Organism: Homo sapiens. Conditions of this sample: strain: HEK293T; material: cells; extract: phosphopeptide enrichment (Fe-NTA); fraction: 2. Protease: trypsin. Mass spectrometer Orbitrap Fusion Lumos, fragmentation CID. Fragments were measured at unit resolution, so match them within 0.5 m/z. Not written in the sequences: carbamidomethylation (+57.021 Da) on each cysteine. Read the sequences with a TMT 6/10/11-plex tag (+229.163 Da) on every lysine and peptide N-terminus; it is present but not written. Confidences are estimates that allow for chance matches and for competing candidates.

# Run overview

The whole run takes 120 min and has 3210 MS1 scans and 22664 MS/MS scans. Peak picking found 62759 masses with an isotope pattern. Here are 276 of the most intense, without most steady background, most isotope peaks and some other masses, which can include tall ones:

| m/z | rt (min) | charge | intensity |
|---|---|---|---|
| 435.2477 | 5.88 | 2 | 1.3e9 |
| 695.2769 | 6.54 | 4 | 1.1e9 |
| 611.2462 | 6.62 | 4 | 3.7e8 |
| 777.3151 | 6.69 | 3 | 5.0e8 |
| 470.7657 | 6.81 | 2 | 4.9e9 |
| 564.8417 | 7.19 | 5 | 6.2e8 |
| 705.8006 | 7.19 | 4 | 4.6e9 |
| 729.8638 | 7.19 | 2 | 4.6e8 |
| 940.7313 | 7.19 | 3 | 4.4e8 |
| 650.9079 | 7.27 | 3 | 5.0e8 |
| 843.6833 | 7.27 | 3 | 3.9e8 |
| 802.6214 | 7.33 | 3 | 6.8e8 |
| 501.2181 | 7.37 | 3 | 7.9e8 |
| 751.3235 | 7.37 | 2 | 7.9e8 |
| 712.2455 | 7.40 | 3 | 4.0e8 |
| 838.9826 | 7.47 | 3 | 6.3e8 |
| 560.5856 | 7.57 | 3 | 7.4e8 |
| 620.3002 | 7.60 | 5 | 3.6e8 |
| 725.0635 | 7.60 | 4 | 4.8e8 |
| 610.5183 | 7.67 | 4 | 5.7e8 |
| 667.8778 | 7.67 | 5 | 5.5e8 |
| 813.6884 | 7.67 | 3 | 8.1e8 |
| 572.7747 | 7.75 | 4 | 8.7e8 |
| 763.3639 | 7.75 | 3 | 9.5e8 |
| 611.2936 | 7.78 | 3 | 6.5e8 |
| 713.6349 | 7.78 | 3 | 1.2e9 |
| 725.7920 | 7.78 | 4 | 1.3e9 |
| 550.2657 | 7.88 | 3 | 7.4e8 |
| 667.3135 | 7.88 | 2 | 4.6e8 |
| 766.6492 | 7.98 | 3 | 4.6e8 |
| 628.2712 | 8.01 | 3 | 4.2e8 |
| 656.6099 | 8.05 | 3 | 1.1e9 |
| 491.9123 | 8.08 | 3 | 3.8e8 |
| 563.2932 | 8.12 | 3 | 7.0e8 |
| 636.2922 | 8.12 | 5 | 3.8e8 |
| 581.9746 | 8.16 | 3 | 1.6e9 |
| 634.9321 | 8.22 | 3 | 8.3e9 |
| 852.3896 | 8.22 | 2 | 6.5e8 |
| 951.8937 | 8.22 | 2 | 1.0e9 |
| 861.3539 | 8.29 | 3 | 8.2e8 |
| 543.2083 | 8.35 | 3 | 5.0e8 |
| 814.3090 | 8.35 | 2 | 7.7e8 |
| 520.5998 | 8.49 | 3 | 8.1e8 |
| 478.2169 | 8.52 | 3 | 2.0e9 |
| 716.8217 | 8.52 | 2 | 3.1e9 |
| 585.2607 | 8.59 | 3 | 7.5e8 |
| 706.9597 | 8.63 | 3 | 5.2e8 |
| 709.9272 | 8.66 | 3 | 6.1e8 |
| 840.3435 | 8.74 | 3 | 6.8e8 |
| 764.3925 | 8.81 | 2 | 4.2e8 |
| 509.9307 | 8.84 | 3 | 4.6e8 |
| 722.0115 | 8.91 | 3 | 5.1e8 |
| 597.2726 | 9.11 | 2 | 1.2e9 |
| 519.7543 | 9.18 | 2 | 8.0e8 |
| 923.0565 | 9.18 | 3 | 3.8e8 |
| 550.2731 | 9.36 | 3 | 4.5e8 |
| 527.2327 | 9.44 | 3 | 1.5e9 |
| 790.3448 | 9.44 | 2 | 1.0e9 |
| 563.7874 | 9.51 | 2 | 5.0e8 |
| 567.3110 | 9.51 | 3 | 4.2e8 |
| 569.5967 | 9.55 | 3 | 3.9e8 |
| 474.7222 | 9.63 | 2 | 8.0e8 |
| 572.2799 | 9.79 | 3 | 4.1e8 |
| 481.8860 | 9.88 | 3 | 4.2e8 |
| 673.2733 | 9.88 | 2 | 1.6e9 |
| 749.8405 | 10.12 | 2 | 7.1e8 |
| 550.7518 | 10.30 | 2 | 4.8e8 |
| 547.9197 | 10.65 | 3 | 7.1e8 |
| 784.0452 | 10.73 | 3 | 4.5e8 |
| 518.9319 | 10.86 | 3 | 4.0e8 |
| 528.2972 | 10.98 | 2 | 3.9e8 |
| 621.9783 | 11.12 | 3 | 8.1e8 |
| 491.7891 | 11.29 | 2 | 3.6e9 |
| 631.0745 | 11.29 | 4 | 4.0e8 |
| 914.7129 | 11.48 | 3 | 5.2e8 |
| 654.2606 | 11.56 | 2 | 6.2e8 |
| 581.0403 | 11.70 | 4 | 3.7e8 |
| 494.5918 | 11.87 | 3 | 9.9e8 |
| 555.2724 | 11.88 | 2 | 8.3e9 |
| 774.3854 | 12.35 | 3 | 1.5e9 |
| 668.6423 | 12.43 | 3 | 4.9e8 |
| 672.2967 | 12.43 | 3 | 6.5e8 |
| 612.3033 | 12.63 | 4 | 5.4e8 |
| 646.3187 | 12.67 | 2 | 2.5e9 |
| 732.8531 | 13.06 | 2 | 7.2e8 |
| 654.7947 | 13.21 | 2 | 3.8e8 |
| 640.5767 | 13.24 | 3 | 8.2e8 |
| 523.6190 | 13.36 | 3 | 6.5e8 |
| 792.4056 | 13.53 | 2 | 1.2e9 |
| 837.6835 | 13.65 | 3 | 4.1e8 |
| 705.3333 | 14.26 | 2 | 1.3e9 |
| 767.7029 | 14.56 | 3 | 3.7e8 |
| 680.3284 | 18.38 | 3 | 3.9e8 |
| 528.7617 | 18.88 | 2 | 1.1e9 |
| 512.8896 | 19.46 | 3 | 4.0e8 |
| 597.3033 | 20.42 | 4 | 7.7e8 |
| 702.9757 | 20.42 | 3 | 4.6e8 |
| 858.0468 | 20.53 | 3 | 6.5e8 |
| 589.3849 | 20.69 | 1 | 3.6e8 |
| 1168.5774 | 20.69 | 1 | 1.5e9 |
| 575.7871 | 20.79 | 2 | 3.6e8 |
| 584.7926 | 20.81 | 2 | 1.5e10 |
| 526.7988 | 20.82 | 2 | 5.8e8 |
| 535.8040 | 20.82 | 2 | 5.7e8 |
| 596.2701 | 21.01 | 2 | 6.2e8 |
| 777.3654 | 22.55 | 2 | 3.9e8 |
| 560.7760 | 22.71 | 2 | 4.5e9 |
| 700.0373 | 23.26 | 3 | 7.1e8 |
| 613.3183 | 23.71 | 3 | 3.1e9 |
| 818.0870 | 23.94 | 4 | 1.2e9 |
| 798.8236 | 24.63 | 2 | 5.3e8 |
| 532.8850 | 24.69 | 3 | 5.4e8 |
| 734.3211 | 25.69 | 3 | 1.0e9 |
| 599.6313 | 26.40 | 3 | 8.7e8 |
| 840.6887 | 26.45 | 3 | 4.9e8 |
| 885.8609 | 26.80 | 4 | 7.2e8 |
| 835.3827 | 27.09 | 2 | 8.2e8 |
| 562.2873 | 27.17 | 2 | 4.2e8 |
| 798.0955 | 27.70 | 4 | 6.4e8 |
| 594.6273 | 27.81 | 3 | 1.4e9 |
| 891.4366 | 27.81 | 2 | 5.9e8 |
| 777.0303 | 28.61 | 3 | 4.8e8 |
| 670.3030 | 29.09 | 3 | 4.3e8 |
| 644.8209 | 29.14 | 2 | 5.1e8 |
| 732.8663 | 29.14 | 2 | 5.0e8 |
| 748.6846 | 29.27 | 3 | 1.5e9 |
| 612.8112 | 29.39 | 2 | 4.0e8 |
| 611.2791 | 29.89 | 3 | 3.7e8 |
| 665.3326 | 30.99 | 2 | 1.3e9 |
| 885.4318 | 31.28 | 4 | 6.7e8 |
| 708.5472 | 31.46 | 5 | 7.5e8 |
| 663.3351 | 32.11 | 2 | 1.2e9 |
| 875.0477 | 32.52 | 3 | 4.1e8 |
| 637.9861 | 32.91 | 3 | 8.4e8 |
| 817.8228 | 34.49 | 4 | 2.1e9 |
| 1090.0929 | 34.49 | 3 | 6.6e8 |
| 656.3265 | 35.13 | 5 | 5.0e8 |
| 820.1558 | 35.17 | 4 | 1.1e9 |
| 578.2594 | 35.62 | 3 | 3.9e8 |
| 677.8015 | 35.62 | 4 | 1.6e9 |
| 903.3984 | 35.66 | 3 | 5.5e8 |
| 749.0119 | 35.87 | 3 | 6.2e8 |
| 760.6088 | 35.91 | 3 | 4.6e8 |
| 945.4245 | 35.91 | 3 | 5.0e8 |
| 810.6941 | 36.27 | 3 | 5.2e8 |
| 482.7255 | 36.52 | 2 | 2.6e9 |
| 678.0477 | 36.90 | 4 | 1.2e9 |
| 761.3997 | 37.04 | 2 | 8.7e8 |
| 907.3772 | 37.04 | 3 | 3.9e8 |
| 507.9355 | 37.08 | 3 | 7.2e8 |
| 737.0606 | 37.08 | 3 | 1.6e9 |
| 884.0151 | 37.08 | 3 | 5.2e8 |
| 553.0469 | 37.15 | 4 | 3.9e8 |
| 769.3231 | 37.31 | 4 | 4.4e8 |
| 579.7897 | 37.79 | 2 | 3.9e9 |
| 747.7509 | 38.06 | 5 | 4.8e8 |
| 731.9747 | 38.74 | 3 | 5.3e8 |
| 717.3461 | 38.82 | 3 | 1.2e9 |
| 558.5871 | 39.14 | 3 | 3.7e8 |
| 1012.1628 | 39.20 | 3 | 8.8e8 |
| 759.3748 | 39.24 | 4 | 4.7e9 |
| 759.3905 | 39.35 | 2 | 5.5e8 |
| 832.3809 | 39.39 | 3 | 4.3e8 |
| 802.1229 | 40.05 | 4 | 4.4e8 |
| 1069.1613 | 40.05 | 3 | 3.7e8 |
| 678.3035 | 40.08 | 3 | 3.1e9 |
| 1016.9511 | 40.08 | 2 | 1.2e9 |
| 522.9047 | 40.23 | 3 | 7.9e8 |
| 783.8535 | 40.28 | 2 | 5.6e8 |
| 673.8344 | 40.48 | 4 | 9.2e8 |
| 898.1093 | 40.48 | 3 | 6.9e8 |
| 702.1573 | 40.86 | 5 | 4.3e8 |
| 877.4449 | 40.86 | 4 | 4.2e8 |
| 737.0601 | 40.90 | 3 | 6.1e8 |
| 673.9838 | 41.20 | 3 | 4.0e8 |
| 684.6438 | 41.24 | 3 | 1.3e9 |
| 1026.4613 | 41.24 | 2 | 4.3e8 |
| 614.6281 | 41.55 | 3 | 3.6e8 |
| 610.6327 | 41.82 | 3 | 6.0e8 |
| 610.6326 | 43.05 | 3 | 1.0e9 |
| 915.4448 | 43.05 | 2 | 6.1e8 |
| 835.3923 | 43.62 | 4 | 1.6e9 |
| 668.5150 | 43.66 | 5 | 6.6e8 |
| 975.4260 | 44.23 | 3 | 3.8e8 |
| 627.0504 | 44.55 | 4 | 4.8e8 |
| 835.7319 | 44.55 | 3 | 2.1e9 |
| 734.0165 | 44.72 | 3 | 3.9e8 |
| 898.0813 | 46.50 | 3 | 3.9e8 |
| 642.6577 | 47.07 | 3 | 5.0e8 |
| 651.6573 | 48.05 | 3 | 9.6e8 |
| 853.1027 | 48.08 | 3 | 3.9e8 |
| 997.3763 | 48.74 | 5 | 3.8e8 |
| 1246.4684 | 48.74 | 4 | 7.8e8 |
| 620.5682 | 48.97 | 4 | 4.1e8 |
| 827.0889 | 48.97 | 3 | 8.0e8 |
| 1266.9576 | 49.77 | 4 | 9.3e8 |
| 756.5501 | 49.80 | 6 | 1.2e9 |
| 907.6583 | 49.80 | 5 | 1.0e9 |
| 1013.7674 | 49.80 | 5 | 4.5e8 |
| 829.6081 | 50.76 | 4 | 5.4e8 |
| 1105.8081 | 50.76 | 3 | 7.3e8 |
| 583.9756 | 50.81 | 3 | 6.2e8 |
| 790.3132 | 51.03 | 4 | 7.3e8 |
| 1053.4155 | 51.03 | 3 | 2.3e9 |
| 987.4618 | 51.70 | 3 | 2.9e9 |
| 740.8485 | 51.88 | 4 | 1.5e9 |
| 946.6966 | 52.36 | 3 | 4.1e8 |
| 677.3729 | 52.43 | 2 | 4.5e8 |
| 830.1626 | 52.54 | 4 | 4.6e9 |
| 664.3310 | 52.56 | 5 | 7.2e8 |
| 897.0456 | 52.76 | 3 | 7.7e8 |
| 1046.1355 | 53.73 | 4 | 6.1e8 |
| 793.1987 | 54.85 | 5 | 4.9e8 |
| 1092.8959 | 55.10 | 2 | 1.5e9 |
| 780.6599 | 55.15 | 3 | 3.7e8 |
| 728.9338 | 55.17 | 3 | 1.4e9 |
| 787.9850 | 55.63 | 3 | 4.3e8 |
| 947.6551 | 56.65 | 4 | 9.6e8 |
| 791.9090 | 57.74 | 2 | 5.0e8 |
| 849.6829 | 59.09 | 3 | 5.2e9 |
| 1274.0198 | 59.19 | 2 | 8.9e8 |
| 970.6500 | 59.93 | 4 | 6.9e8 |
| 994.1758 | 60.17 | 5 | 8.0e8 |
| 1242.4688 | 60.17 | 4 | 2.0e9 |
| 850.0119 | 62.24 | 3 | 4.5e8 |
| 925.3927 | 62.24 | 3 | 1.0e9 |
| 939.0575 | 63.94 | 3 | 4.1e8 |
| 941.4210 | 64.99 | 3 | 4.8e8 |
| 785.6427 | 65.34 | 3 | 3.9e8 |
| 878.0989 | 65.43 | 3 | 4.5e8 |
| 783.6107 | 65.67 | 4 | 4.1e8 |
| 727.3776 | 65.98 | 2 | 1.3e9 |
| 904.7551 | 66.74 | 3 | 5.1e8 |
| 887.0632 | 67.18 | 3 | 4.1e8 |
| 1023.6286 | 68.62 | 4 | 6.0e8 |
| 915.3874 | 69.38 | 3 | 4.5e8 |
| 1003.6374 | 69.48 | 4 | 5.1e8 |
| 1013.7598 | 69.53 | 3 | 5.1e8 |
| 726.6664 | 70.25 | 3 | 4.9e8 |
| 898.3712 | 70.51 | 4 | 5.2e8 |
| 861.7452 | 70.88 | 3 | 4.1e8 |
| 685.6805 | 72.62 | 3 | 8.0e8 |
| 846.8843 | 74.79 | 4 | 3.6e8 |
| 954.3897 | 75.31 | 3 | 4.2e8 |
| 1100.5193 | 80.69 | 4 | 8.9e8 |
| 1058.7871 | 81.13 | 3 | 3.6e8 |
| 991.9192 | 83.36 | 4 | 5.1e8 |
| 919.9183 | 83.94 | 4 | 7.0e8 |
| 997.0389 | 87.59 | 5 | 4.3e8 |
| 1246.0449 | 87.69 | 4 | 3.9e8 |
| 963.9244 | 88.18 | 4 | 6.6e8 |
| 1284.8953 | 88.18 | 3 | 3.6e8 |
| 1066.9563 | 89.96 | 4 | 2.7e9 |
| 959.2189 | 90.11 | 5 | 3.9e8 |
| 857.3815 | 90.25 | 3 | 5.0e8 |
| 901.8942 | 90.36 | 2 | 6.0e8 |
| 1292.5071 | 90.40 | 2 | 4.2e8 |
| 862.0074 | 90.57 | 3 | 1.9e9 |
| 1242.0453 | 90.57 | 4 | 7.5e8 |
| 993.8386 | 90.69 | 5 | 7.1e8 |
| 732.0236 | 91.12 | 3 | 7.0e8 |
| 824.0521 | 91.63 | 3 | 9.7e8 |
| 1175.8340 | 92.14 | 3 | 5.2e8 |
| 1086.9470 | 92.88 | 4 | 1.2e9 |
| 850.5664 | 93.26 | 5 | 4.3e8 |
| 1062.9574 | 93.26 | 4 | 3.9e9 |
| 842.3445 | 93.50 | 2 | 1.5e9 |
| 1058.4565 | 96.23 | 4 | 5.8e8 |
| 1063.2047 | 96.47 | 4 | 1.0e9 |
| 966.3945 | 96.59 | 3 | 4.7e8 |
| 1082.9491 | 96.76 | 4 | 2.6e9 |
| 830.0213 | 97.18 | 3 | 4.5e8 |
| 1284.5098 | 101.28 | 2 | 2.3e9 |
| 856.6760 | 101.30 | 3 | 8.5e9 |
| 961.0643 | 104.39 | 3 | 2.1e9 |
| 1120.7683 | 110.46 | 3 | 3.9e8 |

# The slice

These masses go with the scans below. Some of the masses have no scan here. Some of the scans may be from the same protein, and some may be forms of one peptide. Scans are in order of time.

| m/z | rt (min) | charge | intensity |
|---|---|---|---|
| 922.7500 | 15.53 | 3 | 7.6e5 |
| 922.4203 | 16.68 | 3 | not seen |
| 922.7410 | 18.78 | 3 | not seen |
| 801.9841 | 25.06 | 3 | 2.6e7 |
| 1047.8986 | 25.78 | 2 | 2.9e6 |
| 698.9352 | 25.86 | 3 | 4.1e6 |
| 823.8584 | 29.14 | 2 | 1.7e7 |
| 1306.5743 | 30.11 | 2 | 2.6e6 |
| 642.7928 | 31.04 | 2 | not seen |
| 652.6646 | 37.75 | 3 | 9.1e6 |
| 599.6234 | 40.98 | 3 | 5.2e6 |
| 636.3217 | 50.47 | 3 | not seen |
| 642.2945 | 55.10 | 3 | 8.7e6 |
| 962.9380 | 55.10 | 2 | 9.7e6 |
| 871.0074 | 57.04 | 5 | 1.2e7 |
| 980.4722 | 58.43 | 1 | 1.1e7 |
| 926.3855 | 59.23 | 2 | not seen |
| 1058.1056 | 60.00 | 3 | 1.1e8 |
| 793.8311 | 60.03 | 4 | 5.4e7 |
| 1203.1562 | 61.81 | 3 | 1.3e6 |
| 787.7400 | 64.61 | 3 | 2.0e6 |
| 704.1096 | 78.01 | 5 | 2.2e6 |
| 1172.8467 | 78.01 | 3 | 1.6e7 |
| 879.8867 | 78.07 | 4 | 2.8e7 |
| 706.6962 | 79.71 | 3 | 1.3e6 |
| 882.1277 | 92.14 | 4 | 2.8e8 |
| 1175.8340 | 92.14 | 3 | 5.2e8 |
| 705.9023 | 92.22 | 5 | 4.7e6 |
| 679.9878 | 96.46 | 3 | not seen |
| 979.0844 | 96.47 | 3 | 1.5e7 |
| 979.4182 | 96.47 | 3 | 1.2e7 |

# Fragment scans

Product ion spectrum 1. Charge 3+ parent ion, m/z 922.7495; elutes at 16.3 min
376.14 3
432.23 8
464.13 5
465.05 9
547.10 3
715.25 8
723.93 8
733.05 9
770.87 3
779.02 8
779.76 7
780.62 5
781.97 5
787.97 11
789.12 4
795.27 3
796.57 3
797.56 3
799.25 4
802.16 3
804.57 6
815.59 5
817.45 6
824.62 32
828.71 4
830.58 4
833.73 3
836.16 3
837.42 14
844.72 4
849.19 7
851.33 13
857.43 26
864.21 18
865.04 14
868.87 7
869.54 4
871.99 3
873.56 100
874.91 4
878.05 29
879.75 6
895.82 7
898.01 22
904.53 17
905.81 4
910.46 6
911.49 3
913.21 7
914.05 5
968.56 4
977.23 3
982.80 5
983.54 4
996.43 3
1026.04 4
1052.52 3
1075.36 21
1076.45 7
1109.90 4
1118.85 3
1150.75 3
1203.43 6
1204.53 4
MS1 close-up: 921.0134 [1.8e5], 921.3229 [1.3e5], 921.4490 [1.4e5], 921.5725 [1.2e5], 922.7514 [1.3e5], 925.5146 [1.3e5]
Labelled peaks: y1 +K = 376.14; y12++ = 781.97; y17++ = 1026.04; b2 +SD = 432.23; b5 +APD = 715.25; b6 +S = 802.16; b9 +TGD = 1075.36; b10 +Q = 1203.43; b19++ = 1109.90; y6-H3PO4 = 817.45; y12-H3PO4++ or y11++ = 733.05; b9 isotope = 1076.45; b10 isotope = 1204.53
Sequences that fit:
1) SDAPDSTGDQPGLHQDNSS(+79.97)NGK as its M+1 isotope	0.50
2) SDAPDSTGDQPGLHQDNS(+79.97)SNGK as its M+1 isotope	0.40

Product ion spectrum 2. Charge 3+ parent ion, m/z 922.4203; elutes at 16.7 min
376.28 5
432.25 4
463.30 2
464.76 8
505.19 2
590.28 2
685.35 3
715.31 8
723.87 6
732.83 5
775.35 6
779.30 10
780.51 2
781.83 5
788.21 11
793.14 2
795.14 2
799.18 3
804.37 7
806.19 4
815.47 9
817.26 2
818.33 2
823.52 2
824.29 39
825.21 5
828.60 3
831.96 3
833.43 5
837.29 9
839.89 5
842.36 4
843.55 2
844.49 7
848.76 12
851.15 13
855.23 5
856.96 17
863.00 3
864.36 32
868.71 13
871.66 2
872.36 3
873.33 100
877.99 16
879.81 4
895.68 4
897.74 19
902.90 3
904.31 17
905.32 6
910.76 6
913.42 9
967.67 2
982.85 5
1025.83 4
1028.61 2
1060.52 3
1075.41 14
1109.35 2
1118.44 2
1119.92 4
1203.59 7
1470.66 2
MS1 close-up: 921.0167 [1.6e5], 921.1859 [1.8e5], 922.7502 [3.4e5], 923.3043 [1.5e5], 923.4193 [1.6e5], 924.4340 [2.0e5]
Labelled peaks: y1 +K = 376.28; y12++ = 781.83; y17++ = 1025.83; b2 +SD = 432.25; b5 +APD = 715.31; b9 = 1075.41; b10 +Q = 1203.59; b13 +PGL = 1470.66; b14++ +H = 804.37; b15++ +Q = 868.71; y8-H3PO4 = 1060.52; y12-H3PO4++ = 732.83; y13-H2O++ or y13-NH3++ = 837.29
Sequences that fit:
1) SDAPDSTGDQPGLHQDNSS(+79.97)NGK	0.55
2) SDAPDSTGDQPGLHQDNS(+79.97)SNGK	0.45

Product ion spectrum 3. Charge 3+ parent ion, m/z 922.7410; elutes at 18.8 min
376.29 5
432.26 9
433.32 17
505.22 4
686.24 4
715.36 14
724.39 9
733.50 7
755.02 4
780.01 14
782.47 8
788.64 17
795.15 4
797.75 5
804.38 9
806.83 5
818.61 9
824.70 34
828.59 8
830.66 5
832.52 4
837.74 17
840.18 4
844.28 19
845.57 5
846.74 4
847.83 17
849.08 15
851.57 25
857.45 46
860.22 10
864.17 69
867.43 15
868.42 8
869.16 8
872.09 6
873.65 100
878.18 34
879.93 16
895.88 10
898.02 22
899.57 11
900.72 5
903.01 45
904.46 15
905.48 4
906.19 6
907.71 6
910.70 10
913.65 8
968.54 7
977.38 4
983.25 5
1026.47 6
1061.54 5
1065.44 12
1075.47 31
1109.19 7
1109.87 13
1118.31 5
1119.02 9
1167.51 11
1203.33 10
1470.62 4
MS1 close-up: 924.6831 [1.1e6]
Labelled peaks: y1 +K = 376.29; y2 +G = 433.32; y12++ = 782.47; b2 +SD = 432.26; b9 = 1075.47; b13 = 1470.62; b14++ +H = 804.38; b19++ = 1109.87; b20++ +N(+0.98) = 1167.51; y8-H3PO4 = 1061.54; y12-H3PO4++ = 733.50; y17-H3PO4++ = 977.38; y4 or b5 = 715.36
Sequences that fit:
1) SDAPDSTGDQPGLHQDNSS(+79.97)N(+0.98)GK	0.85

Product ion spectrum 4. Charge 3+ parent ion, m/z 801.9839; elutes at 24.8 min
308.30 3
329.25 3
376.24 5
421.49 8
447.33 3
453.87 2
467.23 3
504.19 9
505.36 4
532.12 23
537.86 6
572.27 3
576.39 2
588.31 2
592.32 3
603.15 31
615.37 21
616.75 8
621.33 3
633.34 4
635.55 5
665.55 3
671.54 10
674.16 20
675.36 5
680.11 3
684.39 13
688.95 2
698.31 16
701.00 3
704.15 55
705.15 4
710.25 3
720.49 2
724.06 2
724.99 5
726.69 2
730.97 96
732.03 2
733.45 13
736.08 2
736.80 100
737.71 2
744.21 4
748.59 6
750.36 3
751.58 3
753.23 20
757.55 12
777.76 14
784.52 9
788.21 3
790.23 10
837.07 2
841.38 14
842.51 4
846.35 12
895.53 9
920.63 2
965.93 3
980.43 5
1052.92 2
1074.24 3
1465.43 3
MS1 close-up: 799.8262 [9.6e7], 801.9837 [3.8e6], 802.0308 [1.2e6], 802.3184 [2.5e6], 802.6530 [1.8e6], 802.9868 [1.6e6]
Labelled peaks: none
Sequences that fit: unassigned

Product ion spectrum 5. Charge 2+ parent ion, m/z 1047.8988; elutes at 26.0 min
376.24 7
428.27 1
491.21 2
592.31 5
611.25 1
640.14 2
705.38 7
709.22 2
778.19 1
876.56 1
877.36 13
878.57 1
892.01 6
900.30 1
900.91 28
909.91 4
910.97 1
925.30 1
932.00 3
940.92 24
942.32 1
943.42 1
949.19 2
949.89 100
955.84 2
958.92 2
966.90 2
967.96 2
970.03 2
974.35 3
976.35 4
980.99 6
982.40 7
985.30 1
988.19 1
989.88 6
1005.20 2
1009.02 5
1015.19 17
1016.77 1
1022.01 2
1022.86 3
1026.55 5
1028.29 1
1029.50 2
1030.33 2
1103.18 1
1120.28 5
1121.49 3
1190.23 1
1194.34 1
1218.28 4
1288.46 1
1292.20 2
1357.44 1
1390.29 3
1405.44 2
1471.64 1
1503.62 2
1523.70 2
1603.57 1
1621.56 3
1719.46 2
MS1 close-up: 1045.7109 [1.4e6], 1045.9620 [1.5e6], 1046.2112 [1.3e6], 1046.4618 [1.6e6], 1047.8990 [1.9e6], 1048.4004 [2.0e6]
Labelled peaks: y1 +K = 376.24; y2 +D = 491.21; y3 +T = 592.31; y4 +I = 705.38; y6 +GD = 877.36; b7 = 1218.28; b9 +GD = 1390.29; b12 +ITD = 1719.46; y10-H3PO4 = 1357.44; y11-H3PO4 = 1471.64; b2-H3PO4 = 428.27; b4-H3PO4 = 709.22; b6-H3PO4 = 1005.20; b7-H3PO4 = 1120.28; b10-H3PO4 = 1405.44; b12-H3PO4 = 1621.56
Sequences that fit:
1) S(+79.97)ENS(+79.97)S(+79.97)EDGDITDK	0.98

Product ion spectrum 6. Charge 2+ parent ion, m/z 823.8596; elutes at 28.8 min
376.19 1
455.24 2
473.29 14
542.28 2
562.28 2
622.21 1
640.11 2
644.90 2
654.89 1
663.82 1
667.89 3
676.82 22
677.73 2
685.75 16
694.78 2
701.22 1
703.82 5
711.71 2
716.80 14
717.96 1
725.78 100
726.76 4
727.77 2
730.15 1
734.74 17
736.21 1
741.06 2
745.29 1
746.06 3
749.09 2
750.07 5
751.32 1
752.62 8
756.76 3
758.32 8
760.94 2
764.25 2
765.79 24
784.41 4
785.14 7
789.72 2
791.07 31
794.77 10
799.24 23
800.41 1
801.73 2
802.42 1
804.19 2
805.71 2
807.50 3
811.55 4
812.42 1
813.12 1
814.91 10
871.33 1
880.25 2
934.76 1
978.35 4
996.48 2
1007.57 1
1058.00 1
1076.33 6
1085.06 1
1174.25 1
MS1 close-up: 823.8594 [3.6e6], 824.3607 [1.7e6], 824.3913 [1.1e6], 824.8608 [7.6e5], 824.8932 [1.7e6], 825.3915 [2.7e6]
Labelled peaks: y2 +PK = 473.29; y6-H3PO4 = 996.48; b6-H3PO4 = 1076.33; p-H2O++ = 814.91
Sequences that fit:
1) S(+79.97)RS(+79.97)WTS(+79.97)PK	0.55

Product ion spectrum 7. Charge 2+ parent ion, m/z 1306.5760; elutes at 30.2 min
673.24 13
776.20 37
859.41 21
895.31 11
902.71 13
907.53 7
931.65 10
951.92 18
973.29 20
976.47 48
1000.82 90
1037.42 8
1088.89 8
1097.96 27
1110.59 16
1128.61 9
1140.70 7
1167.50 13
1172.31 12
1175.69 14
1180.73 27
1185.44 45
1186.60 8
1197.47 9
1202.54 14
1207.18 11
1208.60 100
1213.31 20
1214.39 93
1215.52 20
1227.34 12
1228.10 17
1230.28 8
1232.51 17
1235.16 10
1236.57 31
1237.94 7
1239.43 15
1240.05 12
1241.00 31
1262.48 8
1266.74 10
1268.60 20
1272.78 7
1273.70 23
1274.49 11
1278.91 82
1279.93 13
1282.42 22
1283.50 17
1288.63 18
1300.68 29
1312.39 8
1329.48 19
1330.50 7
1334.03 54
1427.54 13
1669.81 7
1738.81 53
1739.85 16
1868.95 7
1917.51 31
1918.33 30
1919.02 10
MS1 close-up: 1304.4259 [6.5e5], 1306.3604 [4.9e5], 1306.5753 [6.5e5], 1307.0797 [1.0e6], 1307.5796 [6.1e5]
Labelled peaks: y6 = 776.20; y11 = 1312.39; y12 +D = 1427.54; b4 = 673.24; b6 +GE = 859.41; b7 +N = 973.29; b9 +PD = 1185.44; b10 +D = 1300.68; b14 = 1669.81; y11-H3PO4 = 1214.39; y12-H3PO4 = 1329.48; b9-H2O = 1167.50; b10-H2O = 1282.42; b15-H3PO4 = 1738.81; b19-H3PO4++ = 1088.89; b9 isotope = 1186.60; y11-H3PO4 isotope = 1215.52; y12-H3PO4 isotope = 1330.50; b15-H3PO4 isotope = 1739.85
Sequences that fit:
1) SVQEGENPDDGVRGS(+79.97)PPEDYR	0.90

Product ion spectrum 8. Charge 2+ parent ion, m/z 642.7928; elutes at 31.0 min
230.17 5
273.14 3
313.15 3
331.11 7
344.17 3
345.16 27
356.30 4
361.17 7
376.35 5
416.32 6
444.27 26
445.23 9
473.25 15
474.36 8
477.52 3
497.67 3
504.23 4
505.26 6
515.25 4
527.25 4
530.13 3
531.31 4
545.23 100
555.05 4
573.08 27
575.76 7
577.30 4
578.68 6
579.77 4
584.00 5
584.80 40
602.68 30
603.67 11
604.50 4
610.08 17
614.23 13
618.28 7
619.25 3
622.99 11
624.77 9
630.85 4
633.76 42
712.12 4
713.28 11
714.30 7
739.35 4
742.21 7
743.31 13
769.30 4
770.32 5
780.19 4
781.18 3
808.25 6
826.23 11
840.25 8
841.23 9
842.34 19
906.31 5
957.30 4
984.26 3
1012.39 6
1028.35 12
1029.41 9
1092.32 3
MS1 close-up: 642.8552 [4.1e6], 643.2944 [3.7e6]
Labelled peaks: y2 +WR = 361.17; y4 +PS = 545.23; y4++ = 273.14; y6 +ES(+79.97) = 841.23; b1 +D = 345.16; b2 +V = 444.27; y2-NH3 = 344.17; y4-H2O = 527.25; y5-H3PO4 = 614.23; y6-H3PO4 = 743.31; y7-H3PO4 = 842.34; b5-H3PO4 = 739.35; b6-H3PO4 = 826.23; b6-H2O = 906.31; b7-H3PO4 = 1012.39; b7-H2O = 1092.32; a2 = 416.32; p-H2O++ = 633.76; b2 isotope = 445.23
Sequences that fit:
1) DVES(+79.97)PSWR	0.95

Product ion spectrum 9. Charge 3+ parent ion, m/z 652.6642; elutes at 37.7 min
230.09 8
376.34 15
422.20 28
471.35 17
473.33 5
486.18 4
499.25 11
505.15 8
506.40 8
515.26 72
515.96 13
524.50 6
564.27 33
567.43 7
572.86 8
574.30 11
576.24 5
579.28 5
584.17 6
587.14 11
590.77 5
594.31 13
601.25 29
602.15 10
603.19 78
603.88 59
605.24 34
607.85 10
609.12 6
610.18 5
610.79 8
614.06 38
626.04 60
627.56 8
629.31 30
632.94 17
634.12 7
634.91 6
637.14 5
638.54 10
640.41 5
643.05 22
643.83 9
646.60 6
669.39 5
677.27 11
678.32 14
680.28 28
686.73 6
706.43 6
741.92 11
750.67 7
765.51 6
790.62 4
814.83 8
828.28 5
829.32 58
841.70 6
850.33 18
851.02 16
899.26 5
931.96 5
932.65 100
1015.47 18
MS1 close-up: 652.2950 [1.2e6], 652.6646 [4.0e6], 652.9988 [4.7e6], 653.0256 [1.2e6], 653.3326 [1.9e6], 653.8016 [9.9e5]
Labelled peaks: y1 +K = 376.34; y2 +E = 505.15; y4 +RS(+79.97) = 828.28; y5++ +L = 471.35; y7++ +GE = 564.27; y9++ +LD = 678.32; b2 +QQ = 486.18; b3 +D = 601.25; b5 +LD = 829.32; b7 +GE = 1015.47; b9++ +LR = 643.05; y3-H3PO4 = 574.30; y5-H3PO4++ = 422.20; y7-H3PO4++ = 515.26; y8-H3PO4++ = 572.86; y9-H3PO4++ = 629.31; b3-NH3 = 584.17; b7-H2O++ = 499.25; b10-H3PO4++ = 677.27; b11-H3PO4++ = 741.92; b3 isotope = 602.15
Sequences that fit:
1) QQDLDGELRS(+79.97)EK	0.99

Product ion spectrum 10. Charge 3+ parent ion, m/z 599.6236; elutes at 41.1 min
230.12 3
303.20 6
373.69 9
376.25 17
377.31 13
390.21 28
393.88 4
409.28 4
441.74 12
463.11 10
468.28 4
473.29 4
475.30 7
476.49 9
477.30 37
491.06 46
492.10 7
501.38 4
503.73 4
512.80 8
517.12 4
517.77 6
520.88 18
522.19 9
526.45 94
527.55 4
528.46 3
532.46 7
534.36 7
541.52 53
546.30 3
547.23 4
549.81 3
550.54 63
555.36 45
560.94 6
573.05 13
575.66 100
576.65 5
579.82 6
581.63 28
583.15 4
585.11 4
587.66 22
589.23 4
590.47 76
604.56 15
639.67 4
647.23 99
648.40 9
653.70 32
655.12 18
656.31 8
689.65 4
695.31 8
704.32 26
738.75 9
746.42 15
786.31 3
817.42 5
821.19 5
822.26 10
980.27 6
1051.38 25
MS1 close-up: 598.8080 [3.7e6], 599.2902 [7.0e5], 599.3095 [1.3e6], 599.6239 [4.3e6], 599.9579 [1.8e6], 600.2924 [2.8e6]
Labelled peaks: y2 +QR = 303.20; y3 +S = 390.21; y4 +T = 491.06; y5 +V = 590.47; y6 +G = 647.23; y7 +V = 746.42; y7++ = 373.69; y8 +A = 817.42; y8++ = 409.28; y10++ +PE = 522.19; b6 = 980.27; b7 +A = 1051.38; b7++ = 526.45; b8++ +V = 575.66; b9++ +G = 604.56; b10++ +V = 653.70; b11++ +T = 704.32; y4-H2O = 473.29; b7-H3PO4++ = 477.30; b9-H3PO4++ = 555.36; b12-H2O++ = 738.75; y12++ or b11-H3PO4++ = 655.12; y4 isotope = 492.10; y6 isotope = 648.40
Sequences that fit:
1) EEVS(+79.97)PEAVGVTSQR	0.99

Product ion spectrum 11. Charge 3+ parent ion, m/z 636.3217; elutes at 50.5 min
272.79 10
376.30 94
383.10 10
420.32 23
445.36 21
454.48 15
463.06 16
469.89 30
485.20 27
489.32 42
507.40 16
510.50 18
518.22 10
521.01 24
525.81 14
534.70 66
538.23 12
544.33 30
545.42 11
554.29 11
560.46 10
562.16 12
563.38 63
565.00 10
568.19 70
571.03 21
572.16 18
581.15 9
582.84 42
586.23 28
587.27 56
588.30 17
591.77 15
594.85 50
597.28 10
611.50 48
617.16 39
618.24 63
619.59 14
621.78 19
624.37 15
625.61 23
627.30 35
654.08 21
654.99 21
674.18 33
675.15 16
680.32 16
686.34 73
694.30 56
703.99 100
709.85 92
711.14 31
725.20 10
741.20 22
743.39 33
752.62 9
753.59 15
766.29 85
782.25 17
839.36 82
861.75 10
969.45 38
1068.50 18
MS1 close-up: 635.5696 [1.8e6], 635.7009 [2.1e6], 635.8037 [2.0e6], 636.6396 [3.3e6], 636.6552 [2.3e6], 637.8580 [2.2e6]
Labelled peaks: y1 +K = 376.30; y2 +I = 489.32; y6 = 969.45; y6++ = 485.20; y7++ +R = 563.38; y9++ +GA = 627.30; b3 +GWT(+79.97) = 654.08; b4 +G = 711.14; b5 +A = 782.25; b6++ +R = 469.89; b7++ +T(+79.97) = 560.46; b8++ +L = 617.16; b10++ +AD = 709.85; b11++ +I = 766.29
Sequences that fit:
1) GWT(+79.97)GART(+79.97)LADIK	0.40
2) AS(+79.97)PEPPDSAEGALK	0.25

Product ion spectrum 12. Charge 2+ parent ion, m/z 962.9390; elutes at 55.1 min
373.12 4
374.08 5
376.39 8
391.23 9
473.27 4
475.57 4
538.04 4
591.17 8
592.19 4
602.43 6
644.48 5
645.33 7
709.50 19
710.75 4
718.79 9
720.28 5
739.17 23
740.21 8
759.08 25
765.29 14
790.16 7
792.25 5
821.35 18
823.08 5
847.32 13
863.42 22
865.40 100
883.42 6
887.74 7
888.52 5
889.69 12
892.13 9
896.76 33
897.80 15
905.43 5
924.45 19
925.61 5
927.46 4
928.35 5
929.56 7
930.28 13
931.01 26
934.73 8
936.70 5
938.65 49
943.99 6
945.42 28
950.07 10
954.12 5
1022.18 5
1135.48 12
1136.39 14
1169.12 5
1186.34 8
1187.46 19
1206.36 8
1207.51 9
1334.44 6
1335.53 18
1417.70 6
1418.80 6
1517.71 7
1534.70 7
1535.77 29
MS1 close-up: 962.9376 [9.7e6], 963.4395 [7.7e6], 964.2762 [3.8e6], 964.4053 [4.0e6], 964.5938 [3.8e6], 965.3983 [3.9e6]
Labelled peaks: y3 +QED = 391.23; y5 +TV = 591.17; y11 = 1186.34; b5 = 739.17; b9 = 1135.48; b10 +A = 1206.36; b11 +Q = 1334.44; b13 +TV = 1534.70; y3-H2O = 373.12; y3-NH3 = 374.08; b3-H3PO4 = 473.27; b8-H3PO4 = 924.45; b12-H2O = 1417.70; b12-NH3 = 1418.80; b13-NH3 = 1517.71; a2 = 376.39; p-H2O++ = 954.12; b5 isotope = 740.21; b8-H3PO4 isotope = 925.61
Sequences that fit:
1) SSS(+79.97)PAPADIAQTVQED	0.60
2) SS(+79.97)SPAPADIAQTVQED	0.15

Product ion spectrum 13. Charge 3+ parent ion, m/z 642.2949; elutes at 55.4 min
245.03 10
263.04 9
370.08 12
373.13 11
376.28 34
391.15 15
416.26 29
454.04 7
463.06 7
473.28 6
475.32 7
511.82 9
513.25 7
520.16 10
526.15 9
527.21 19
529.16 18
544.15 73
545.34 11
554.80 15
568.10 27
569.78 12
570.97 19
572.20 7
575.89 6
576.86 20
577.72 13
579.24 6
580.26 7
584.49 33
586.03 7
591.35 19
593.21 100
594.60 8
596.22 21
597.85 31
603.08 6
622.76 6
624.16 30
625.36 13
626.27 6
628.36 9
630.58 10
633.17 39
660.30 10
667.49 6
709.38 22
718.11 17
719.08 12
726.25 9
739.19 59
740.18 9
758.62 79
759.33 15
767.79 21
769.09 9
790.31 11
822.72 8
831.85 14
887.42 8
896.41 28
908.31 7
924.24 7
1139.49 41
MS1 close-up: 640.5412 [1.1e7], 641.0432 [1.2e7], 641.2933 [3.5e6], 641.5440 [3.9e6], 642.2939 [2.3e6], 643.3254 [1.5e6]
Labelled peaks: y2 +ED = 263.04; y3 +Q = 391.15; y5 +TV = 591.35; y7 +AQ = 790.31; b5 = 739.19; b8++ +PAD = 511.82; b9++ +I = 568.10; b13++ = 767.79; b14++ +Q = 831.85; b15++ +E = 896.41; y2-H2O = 245.03; y3-H2O = 373.13; b8-H3PO4 = 924.24; b8-H3PO4++ = 463.06; b10-H3PO4++ = 554.80; b12-H2O++ = 709.38; b15-H2O++ = 887.42; a2 = 376.28; b5 isotope = 740.18
Sequences that fit:
1) SSS(+79.97)PAPADIAQTVQED	0.65
2) SS(+79.97)SPAPADIAQTVQED	0.15
3) S(+79.97)SSPAPADIAQTVQED	0.10

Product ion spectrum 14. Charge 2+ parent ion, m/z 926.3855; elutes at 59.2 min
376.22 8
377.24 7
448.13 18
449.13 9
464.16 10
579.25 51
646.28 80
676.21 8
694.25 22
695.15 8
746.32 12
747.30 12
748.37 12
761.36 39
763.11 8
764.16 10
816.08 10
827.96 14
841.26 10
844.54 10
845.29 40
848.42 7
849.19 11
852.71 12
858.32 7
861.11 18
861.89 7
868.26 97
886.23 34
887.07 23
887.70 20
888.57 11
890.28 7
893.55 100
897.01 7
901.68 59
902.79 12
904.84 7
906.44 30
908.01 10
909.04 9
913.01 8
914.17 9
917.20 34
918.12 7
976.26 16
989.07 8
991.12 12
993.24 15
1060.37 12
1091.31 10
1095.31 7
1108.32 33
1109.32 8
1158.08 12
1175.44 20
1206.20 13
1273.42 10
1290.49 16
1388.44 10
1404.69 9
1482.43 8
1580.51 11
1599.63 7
Labelled peaks: y5 = 646.28; y6 +D = 761.36; y10 = 1273.42; y11 +D = 1388.44; b2 +FS = 464.16; b3 +D = 579.25; b4 +D = 694.25; b5 +S(+79.97) = 861.11; b6 +D = 976.26; b7 +D = 1091.31; b8 +D = 1206.20; b11 +FVQ = 1580.51; y7-H2O = 858.32; y9-H3PO4 = 1060.37; y10-H3PO4 = 1175.44; y11-H3PO4 = 1290.49; b4-H2O = 676.21; b7-H3PO4 = 993.24; b8-H3PO4 = 1108.32; p-H2O++ = 917.20; b4 isotope = 695.15; b8-H3PO4 isotope = 1109.32
Sequences that fit:
1) FSDDS(+79.97)DDDFVQPR	0.99

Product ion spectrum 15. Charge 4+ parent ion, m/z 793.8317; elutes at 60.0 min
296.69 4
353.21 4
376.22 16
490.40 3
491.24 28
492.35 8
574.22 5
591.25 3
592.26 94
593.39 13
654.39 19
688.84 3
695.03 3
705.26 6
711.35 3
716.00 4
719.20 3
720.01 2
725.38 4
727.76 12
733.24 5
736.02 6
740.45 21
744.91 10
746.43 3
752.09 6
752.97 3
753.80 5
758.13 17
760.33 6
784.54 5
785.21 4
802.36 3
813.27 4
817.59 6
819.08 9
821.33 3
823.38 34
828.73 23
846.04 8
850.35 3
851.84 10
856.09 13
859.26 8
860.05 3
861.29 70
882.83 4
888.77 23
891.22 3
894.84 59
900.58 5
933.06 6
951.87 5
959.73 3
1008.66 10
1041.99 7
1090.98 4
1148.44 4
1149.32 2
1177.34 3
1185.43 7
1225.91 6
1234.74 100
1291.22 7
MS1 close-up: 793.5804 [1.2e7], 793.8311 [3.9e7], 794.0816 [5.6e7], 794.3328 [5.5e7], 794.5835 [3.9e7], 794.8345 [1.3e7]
Relative to scan 5, the neutral mass is about 1077.51 Da heavier. Recurring here: that scan's y1, y2, y3 and y4.
Labelled peaks: y1 +K = 376.22; y2 +D = 491.24; y3 +T = 592.26; y4 +I = 705.26; y11++ = 785.21; b5 = 821.33; b7++ +EK = 654.39; b13++ = 1090.98; b14++ +D = 1148.44; b16++ +GD = 1234.74; y3-H2O = 574.22; b8-H3PO4++ = 688.84; b13-H3PO4++ = 1041.99; b16-H3PO4++ = 1185.43; y2 isotope = 492.35; y3 isotope = 593.39
Sequences that fit:
1) FAEDEEKS(+79.97)ENS(+79.97)S(+79.97)EDGDITDK	0.95

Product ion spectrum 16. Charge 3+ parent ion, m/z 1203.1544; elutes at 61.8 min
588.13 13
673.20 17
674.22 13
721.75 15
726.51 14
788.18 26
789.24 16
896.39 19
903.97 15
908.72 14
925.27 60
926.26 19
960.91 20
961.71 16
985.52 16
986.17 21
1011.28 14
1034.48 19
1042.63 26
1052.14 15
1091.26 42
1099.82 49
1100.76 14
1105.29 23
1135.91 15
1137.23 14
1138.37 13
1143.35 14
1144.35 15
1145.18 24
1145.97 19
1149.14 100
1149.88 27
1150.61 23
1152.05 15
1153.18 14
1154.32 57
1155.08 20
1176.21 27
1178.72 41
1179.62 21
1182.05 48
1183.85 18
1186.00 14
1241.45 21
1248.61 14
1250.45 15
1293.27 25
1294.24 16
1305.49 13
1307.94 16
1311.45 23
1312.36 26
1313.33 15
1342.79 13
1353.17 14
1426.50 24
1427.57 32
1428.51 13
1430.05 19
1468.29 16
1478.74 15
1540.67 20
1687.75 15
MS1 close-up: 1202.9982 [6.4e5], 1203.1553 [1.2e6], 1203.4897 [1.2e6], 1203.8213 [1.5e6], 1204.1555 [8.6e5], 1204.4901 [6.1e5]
Labelled peaks: none
Sequences that fit: no peptide assigned

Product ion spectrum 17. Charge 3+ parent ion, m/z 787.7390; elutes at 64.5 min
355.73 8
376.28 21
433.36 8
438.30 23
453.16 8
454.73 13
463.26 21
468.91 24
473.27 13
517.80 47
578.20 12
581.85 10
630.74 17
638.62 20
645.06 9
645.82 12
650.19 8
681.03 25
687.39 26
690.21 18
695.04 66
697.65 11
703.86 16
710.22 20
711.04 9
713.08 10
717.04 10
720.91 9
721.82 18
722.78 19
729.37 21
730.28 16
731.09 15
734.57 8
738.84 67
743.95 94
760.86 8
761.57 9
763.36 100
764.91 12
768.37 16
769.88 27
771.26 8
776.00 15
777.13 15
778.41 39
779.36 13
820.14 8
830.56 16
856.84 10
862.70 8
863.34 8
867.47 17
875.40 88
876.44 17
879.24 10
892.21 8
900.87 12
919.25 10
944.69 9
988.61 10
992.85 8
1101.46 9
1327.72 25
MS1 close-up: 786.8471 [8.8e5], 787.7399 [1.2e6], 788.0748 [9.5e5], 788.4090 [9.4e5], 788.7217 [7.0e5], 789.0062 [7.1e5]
Labelled peaks: y1 +K = 376.28; y2 +S = 463.26; y3 +D = 578.20; y5 +EA = 778.41; y6 +P = 875.40; y6++ = 438.30; y7 +L = 988.61; y10 +PEL = 1327.72; y11++ +E = 729.37; b2 +SR = 473.27; b9++ = 630.74; b10++ +L = 687.39; b11++ +L = 743.95; b13++ +PE = 856.84; b5-H3PO4++ = 355.73; b7-H3PO4++ = 468.91; b9-H3PO4++ = 581.85; b10-H3PO4++ = 638.62; b11-H3PO4++ = 695.04; b15-H3PO4++ = 900.87; y5 isotope = 779.36; y6 isotope = 876.44
Sequences that fit:
1) SRPAS(+79.97)PEPELLPEADSK	0.95

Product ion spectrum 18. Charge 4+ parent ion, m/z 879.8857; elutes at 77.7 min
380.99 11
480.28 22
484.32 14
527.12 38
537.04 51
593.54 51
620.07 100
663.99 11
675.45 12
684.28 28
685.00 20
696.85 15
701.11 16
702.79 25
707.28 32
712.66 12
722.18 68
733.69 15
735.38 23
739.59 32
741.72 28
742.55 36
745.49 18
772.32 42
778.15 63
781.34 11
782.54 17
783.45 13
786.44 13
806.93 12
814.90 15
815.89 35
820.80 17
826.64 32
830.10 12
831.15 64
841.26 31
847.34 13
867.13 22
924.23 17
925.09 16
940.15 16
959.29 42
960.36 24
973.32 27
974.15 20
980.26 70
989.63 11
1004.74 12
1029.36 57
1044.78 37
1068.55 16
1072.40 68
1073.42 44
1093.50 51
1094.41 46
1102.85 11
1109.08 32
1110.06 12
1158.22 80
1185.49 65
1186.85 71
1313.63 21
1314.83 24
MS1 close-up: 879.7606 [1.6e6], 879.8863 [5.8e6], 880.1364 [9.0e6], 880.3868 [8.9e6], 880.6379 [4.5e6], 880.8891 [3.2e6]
Labelled peaks: y13++ = 973.32; y15++ +EE = 1102.85; y15+++ = 735.38; y16+++ +Q = 778.15; y17+++ +I = 815.89; b4 = 701.11; b6 +EE = 959.29; b7 +L = 1072.40; b8 +I = 1185.49; b9 +Q = 1313.63; b19++ = 1314.83; y12+++ or b8++ = 593.54; b4-NH3 or y9++ = 684.28; b12-H3PO4++ or y18-H3PO4+++ = 820.80; b6 isotope = 960.36; b7 isotope = 1073.42
Sequences that fit:
1) DELNEELIQEES(+79.97)S(+79.97)EDEGEYEEVRK	0.99

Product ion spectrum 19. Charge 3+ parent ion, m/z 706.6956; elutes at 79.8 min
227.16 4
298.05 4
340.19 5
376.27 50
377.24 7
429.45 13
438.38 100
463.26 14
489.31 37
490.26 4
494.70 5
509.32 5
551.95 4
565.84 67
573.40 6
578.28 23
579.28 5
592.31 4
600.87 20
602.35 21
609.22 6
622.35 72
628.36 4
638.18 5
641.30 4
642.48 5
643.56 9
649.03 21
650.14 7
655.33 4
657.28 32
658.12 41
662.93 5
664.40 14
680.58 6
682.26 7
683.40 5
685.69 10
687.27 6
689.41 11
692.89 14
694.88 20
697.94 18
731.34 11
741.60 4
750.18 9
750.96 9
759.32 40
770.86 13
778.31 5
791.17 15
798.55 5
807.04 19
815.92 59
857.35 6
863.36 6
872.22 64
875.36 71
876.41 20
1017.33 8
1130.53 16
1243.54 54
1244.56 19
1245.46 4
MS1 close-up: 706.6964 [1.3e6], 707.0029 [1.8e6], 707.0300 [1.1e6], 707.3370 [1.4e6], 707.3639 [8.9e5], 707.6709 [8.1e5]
Compared with scan 17, this peptide measures about 243.13 Da lighter. Recurring here: that scan's y1, y2, y3, y5, y6 and y6++. Moved by the same mass, divided by the ion's charge: that scan's b9++ to 509.32 (b7++ here), b10++ to 565.84 (b8++ here), b11++ to 622.35 (b9++ here).
Labelled peaks: y1 +K = 376.27; y2 +S = 463.26; y3 +D = 578.28; y5 +EA = 778.31; y6 +P = 875.36; y6++ = 438.38; y7++ +L = 494.70; y10++ +PEL = 664.40; b5 = 791.17; b7 +PE = 1017.33; b7++ = 509.32; b8 +L = 1130.53; b8++ = 565.84; b9 +L = 1243.54; b9++ = 622.35; b12++ +PEA = 770.86; b14++ +DS = 872.22; y6-H2O = 857.35; y10-H2O++ = 655.33; b9-H3PO4++ = 573.40; y1 isotope = 377.24; y3 isotope = 579.28; y6 isotope = 876.41; b9 isotope = 1244.56
Sequences that fit:
1) PAS(+79.97)PEPELLPEADSK	0.99

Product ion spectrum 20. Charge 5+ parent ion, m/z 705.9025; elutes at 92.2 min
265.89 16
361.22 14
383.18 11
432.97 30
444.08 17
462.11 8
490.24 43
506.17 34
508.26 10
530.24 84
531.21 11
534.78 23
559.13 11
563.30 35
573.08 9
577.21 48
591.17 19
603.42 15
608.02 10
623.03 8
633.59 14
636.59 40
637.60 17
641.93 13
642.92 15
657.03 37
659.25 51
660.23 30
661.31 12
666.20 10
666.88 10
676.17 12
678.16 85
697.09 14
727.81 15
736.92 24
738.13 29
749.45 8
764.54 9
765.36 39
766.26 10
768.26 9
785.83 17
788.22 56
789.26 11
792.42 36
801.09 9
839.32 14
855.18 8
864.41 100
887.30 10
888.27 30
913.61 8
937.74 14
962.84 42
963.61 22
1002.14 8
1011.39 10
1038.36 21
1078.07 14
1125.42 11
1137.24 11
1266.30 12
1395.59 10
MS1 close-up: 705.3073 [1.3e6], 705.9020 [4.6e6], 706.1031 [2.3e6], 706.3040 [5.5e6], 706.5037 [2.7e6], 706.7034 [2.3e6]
Labelled peaks: y4 = 530.24; y4++ = 265.89; y5 +E = 659.25; y6 +E = 788.22; y7 +V = 887.30; y12++ = 785.83; y15++ +PQE = 962.84; y17++ +TE = 1078.07; b4 = 765.36; b5 +V = 864.41; b6 +F = 1011.39; b8 +GG = 1125.42; b8++ = 563.30; y12-H3PO4++ or b11++ = 736.92; y4 isotope = 531.21; b4 isotope = 766.26; y6 isotope = 789.26
Sequences that fit:
1) YQDEVFGGFVTEPQEES(+79.97)EEEVEEPEER	0.95
2) YQDEVFGGFVT(+79.97)EPQEESEEEVEEPEER	0.05

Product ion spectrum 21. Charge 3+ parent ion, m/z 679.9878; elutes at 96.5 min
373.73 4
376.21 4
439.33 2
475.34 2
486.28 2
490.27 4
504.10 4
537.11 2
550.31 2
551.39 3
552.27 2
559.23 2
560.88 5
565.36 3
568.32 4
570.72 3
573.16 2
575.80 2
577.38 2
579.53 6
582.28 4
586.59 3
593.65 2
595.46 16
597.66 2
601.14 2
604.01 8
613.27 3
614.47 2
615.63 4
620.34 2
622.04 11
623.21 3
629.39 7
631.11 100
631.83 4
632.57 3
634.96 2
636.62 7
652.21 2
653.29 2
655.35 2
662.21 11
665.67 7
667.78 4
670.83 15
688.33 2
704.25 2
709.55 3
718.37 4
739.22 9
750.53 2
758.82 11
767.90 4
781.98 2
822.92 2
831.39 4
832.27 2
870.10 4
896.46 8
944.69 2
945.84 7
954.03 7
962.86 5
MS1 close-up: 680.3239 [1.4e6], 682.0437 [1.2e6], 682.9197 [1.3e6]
Labelled peaks: y4 = 504.10; b5 = 739.22; b15++ = 896.46; b13-H2O++ = 758.82
Sequences that fit:
1) SSS(+79.97)PAPADIAQTVQEDL	0.60
2) SS(+79.97)SPAPADIAQTVQEDL	0.10
3) S(+79.97)SSPAPADIAQTVQEDL	0.05

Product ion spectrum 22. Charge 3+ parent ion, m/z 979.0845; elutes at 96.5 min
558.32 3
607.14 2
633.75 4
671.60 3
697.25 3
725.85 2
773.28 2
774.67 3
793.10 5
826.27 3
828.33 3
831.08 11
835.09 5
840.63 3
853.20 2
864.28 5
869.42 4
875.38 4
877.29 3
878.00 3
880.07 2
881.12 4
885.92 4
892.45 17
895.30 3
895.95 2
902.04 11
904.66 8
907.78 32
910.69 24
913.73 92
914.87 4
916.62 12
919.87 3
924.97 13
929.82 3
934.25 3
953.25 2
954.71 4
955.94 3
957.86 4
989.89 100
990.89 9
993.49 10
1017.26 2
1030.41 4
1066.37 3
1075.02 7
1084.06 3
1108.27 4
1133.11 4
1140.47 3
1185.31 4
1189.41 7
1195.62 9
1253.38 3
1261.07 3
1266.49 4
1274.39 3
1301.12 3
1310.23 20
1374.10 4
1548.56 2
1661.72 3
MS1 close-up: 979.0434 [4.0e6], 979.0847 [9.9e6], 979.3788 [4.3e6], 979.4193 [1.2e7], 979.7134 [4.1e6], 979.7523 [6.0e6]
Labelled peaks: y5 = 558.32; y9 = 1030.41; y11 +DE = 1274.39; b6 = 864.28; b7 +E = 993.49; b8 +D = 1108.27; b10 +GT = 1266.49; b12 +S(+79.97)D = 1548.56; b12++ = 774.67; b13 +L = 1661.72; b13++ = 831.08; b15++ +DE = 953.25; b19++ = 1189.41; b20++ +Q = 1253.38; b21++ +I = 1310.23; b22++ +Q = 1374.10; b12-H3PO4++ = 725.85; b15-H3PO4++ = 904.66; b18-H3PO4++ = 1084.06; b19-H3PO4++ = 1140.47; b21-H3PO4++ = 1261.07
Sequences that fit:
1) FGTEEAEDGTS(+79.97)DLDEDEDLQIQVA	0.85

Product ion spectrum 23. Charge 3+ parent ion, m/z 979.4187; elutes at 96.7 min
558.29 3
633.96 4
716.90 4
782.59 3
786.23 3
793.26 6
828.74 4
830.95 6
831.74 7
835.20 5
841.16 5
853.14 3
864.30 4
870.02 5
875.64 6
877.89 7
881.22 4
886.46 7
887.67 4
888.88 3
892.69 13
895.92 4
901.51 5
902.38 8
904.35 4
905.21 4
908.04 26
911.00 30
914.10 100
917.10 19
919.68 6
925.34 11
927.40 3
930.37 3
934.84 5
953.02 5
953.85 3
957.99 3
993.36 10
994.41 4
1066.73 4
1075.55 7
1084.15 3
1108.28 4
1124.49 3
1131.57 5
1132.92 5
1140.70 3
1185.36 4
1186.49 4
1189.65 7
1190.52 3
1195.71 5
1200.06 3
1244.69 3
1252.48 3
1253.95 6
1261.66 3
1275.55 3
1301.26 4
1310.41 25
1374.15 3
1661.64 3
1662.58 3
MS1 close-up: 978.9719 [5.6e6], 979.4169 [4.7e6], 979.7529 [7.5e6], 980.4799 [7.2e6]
Labelled peaks: y5 = 558.29; b5 = 793.26; b6 +A = 864.30; b7 +E = 993.36; b13 = 1661.64; b17++ = 1075.55; b18++ +D = 1132.92; b19++ +L = 1189.65; b21++ +QI = 1310.41; b13-H3PO4++ = 782.59; b15-H3PO4++ = 904.35; b18-H3PO4++ = 1084.15; b19-H3PO4++ = 1140.70; b7 isotope = 994.41; b13 isotope = 1662.58
Sequences that fit:
1) FGTEEAEDGTS(+79.97)DLDEDEDLQIQVA as its M+1 isotope	0.80
2) FGTEEAEDGT(+79.97)SDLDEDEDLQIQVA as its M+1 isotope	0.10

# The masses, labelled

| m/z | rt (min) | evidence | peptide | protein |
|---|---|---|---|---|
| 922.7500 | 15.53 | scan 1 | SDAPDSTGDQPGLHQDNSS(+79.97)NGK as its M+1 isotope (site uncertain) | TRIM24 |
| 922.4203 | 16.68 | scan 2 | SDAPDSTGDQPGLHQDNSS(+79.97)NGK (site uncertain) | TRIM24 |
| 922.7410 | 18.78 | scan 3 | SDAPDSTGDQPGLHQDNSS(+79.97)N(+0.98)GK | TRIM24 |
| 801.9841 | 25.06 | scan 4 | unknown | - |
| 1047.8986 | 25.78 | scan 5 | S(+79.97)ENS(+79.97)S(+79.97)EDGDITDK | NOM1 |
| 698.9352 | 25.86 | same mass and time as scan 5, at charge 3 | S(+79.97)ENS(+79.97)S(+79.97)EDGDITDK | NOM1 |
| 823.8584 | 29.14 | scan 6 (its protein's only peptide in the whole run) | S(+79.97)RS(+79.97)WTS(+79.97)PK (uncertain) | SRSF10, if the peptide is right (rests on one peptide) |
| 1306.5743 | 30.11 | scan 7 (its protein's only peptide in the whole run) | SVQEGENPDDGVRGS(+79.97)PPEDYR | RBM34 (rests on one peptide) |
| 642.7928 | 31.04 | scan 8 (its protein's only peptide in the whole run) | DVES(+79.97)PSWR | MYO1C (rests on one peptide) |
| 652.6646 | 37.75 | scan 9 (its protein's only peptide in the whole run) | QQDLDGELRS(+79.97)EK | CDC5L (rests on one peptide) |
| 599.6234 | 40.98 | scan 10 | EEVS(+79.97)PEAVGVTSQR | TRIM24 |
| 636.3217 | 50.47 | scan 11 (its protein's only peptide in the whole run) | GWT(+79.97)GART(+79.97)LADIK (only a guess) | ASXL1, if the peptide is right (rests on one peptide) |
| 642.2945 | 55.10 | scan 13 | SSS(+79.97)PAPADIAQTVQED (site uncertain) | G3BP1 |
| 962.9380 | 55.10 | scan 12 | SSS(+79.97)PAPADIAQTVQED (uncertain) | G3BP1, if the peptide is right |
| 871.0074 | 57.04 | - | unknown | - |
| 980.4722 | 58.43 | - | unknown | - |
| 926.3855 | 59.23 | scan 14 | FSDDS(+79.97)DDDFVQPR | TRIM24 |
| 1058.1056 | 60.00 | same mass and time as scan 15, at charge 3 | FAEDEEKS(+79.97)ENS(+79.97)S(+79.97)EDGDITDK | NOM1 |
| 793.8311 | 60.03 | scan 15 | FAEDEEKS(+79.97)ENS(+79.97)S(+79.97)EDGDITDK | NOM1 |
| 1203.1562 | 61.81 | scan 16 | unknown | - |
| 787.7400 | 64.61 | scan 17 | SRPAS(+79.97)PEPELLPEADSK | KIF1A |
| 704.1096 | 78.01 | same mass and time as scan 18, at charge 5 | DELNEELIQEES(+79.97)S(+79.97)EDEGEYEEVRK | NEMF |
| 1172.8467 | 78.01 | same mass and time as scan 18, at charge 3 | DELNEELIQEES(+79.97)S(+79.97)EDEGEYEEVRK | NEMF |
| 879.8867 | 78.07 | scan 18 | DELNEELIQEES(+79.97)S(+79.97)EDEGEYEEVRK | NEMF |
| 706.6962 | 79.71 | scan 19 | PAS(+79.97)PEPELLPEADSK | KIF1A |
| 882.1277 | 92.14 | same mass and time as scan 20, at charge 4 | YQDEVFGGFVTEPQEES(+79.97)EEEVEEPEER (site uncertain) | G3BP1 |
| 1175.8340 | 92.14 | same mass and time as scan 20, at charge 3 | YQDEVFGGFVTEPQEES(+79.97)EEEVEEPEER (site uncertain) | G3BP1 |
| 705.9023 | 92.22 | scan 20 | YQDEVFGGFVTEPQEES(+79.97)EEEVEEPEER (site uncertain) | G3BP1 |
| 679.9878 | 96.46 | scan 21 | SSS(+79.97)PAPADIAQTVQEDL (uncertain) | G3BP1, if the peptide is right |
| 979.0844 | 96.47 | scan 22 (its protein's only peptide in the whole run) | FGTEEAEDGTS(+79.97)DLDEDEDLQIQVA | CCDC102A (rests on one peptide) |
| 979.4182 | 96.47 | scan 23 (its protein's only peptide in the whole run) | FGTEEAEDGTS(+79.97)DLDEDEDLQIQVA as its M+1 isotope (site uncertain) | CCDC102A (rests on one peptide) |

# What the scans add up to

- Scans 1, 2, 3, 10 and 14: 3 peptides of Transcription intermediary factor 1-alpha (TRIM24, O15164). These scans cover residues 206-219, 780-801 and 1024-1036 of its 1050 residues.
- Scans 5 and 15: 2 peptides of Nucleolar MIF4G domain-containing protein 1 (NOM1, Q5C9Z4). These scans cover residues 310-329 of its 860 residues.
- Scans 13 and 20: 2 peptides of Ras GTPase-activating protein-binding protein 1 (G3BP1, Q13283). These scans cover residues 133-159 and 230-245 of its 466 residues. Scans 12 and 21 may belong here too.
- Scans 17 and 19: 2 peptides of Kinesin-like protein KIF1A (KIF1A, Q12756). These scans cover residues 1528-1544 of its 1690 residues.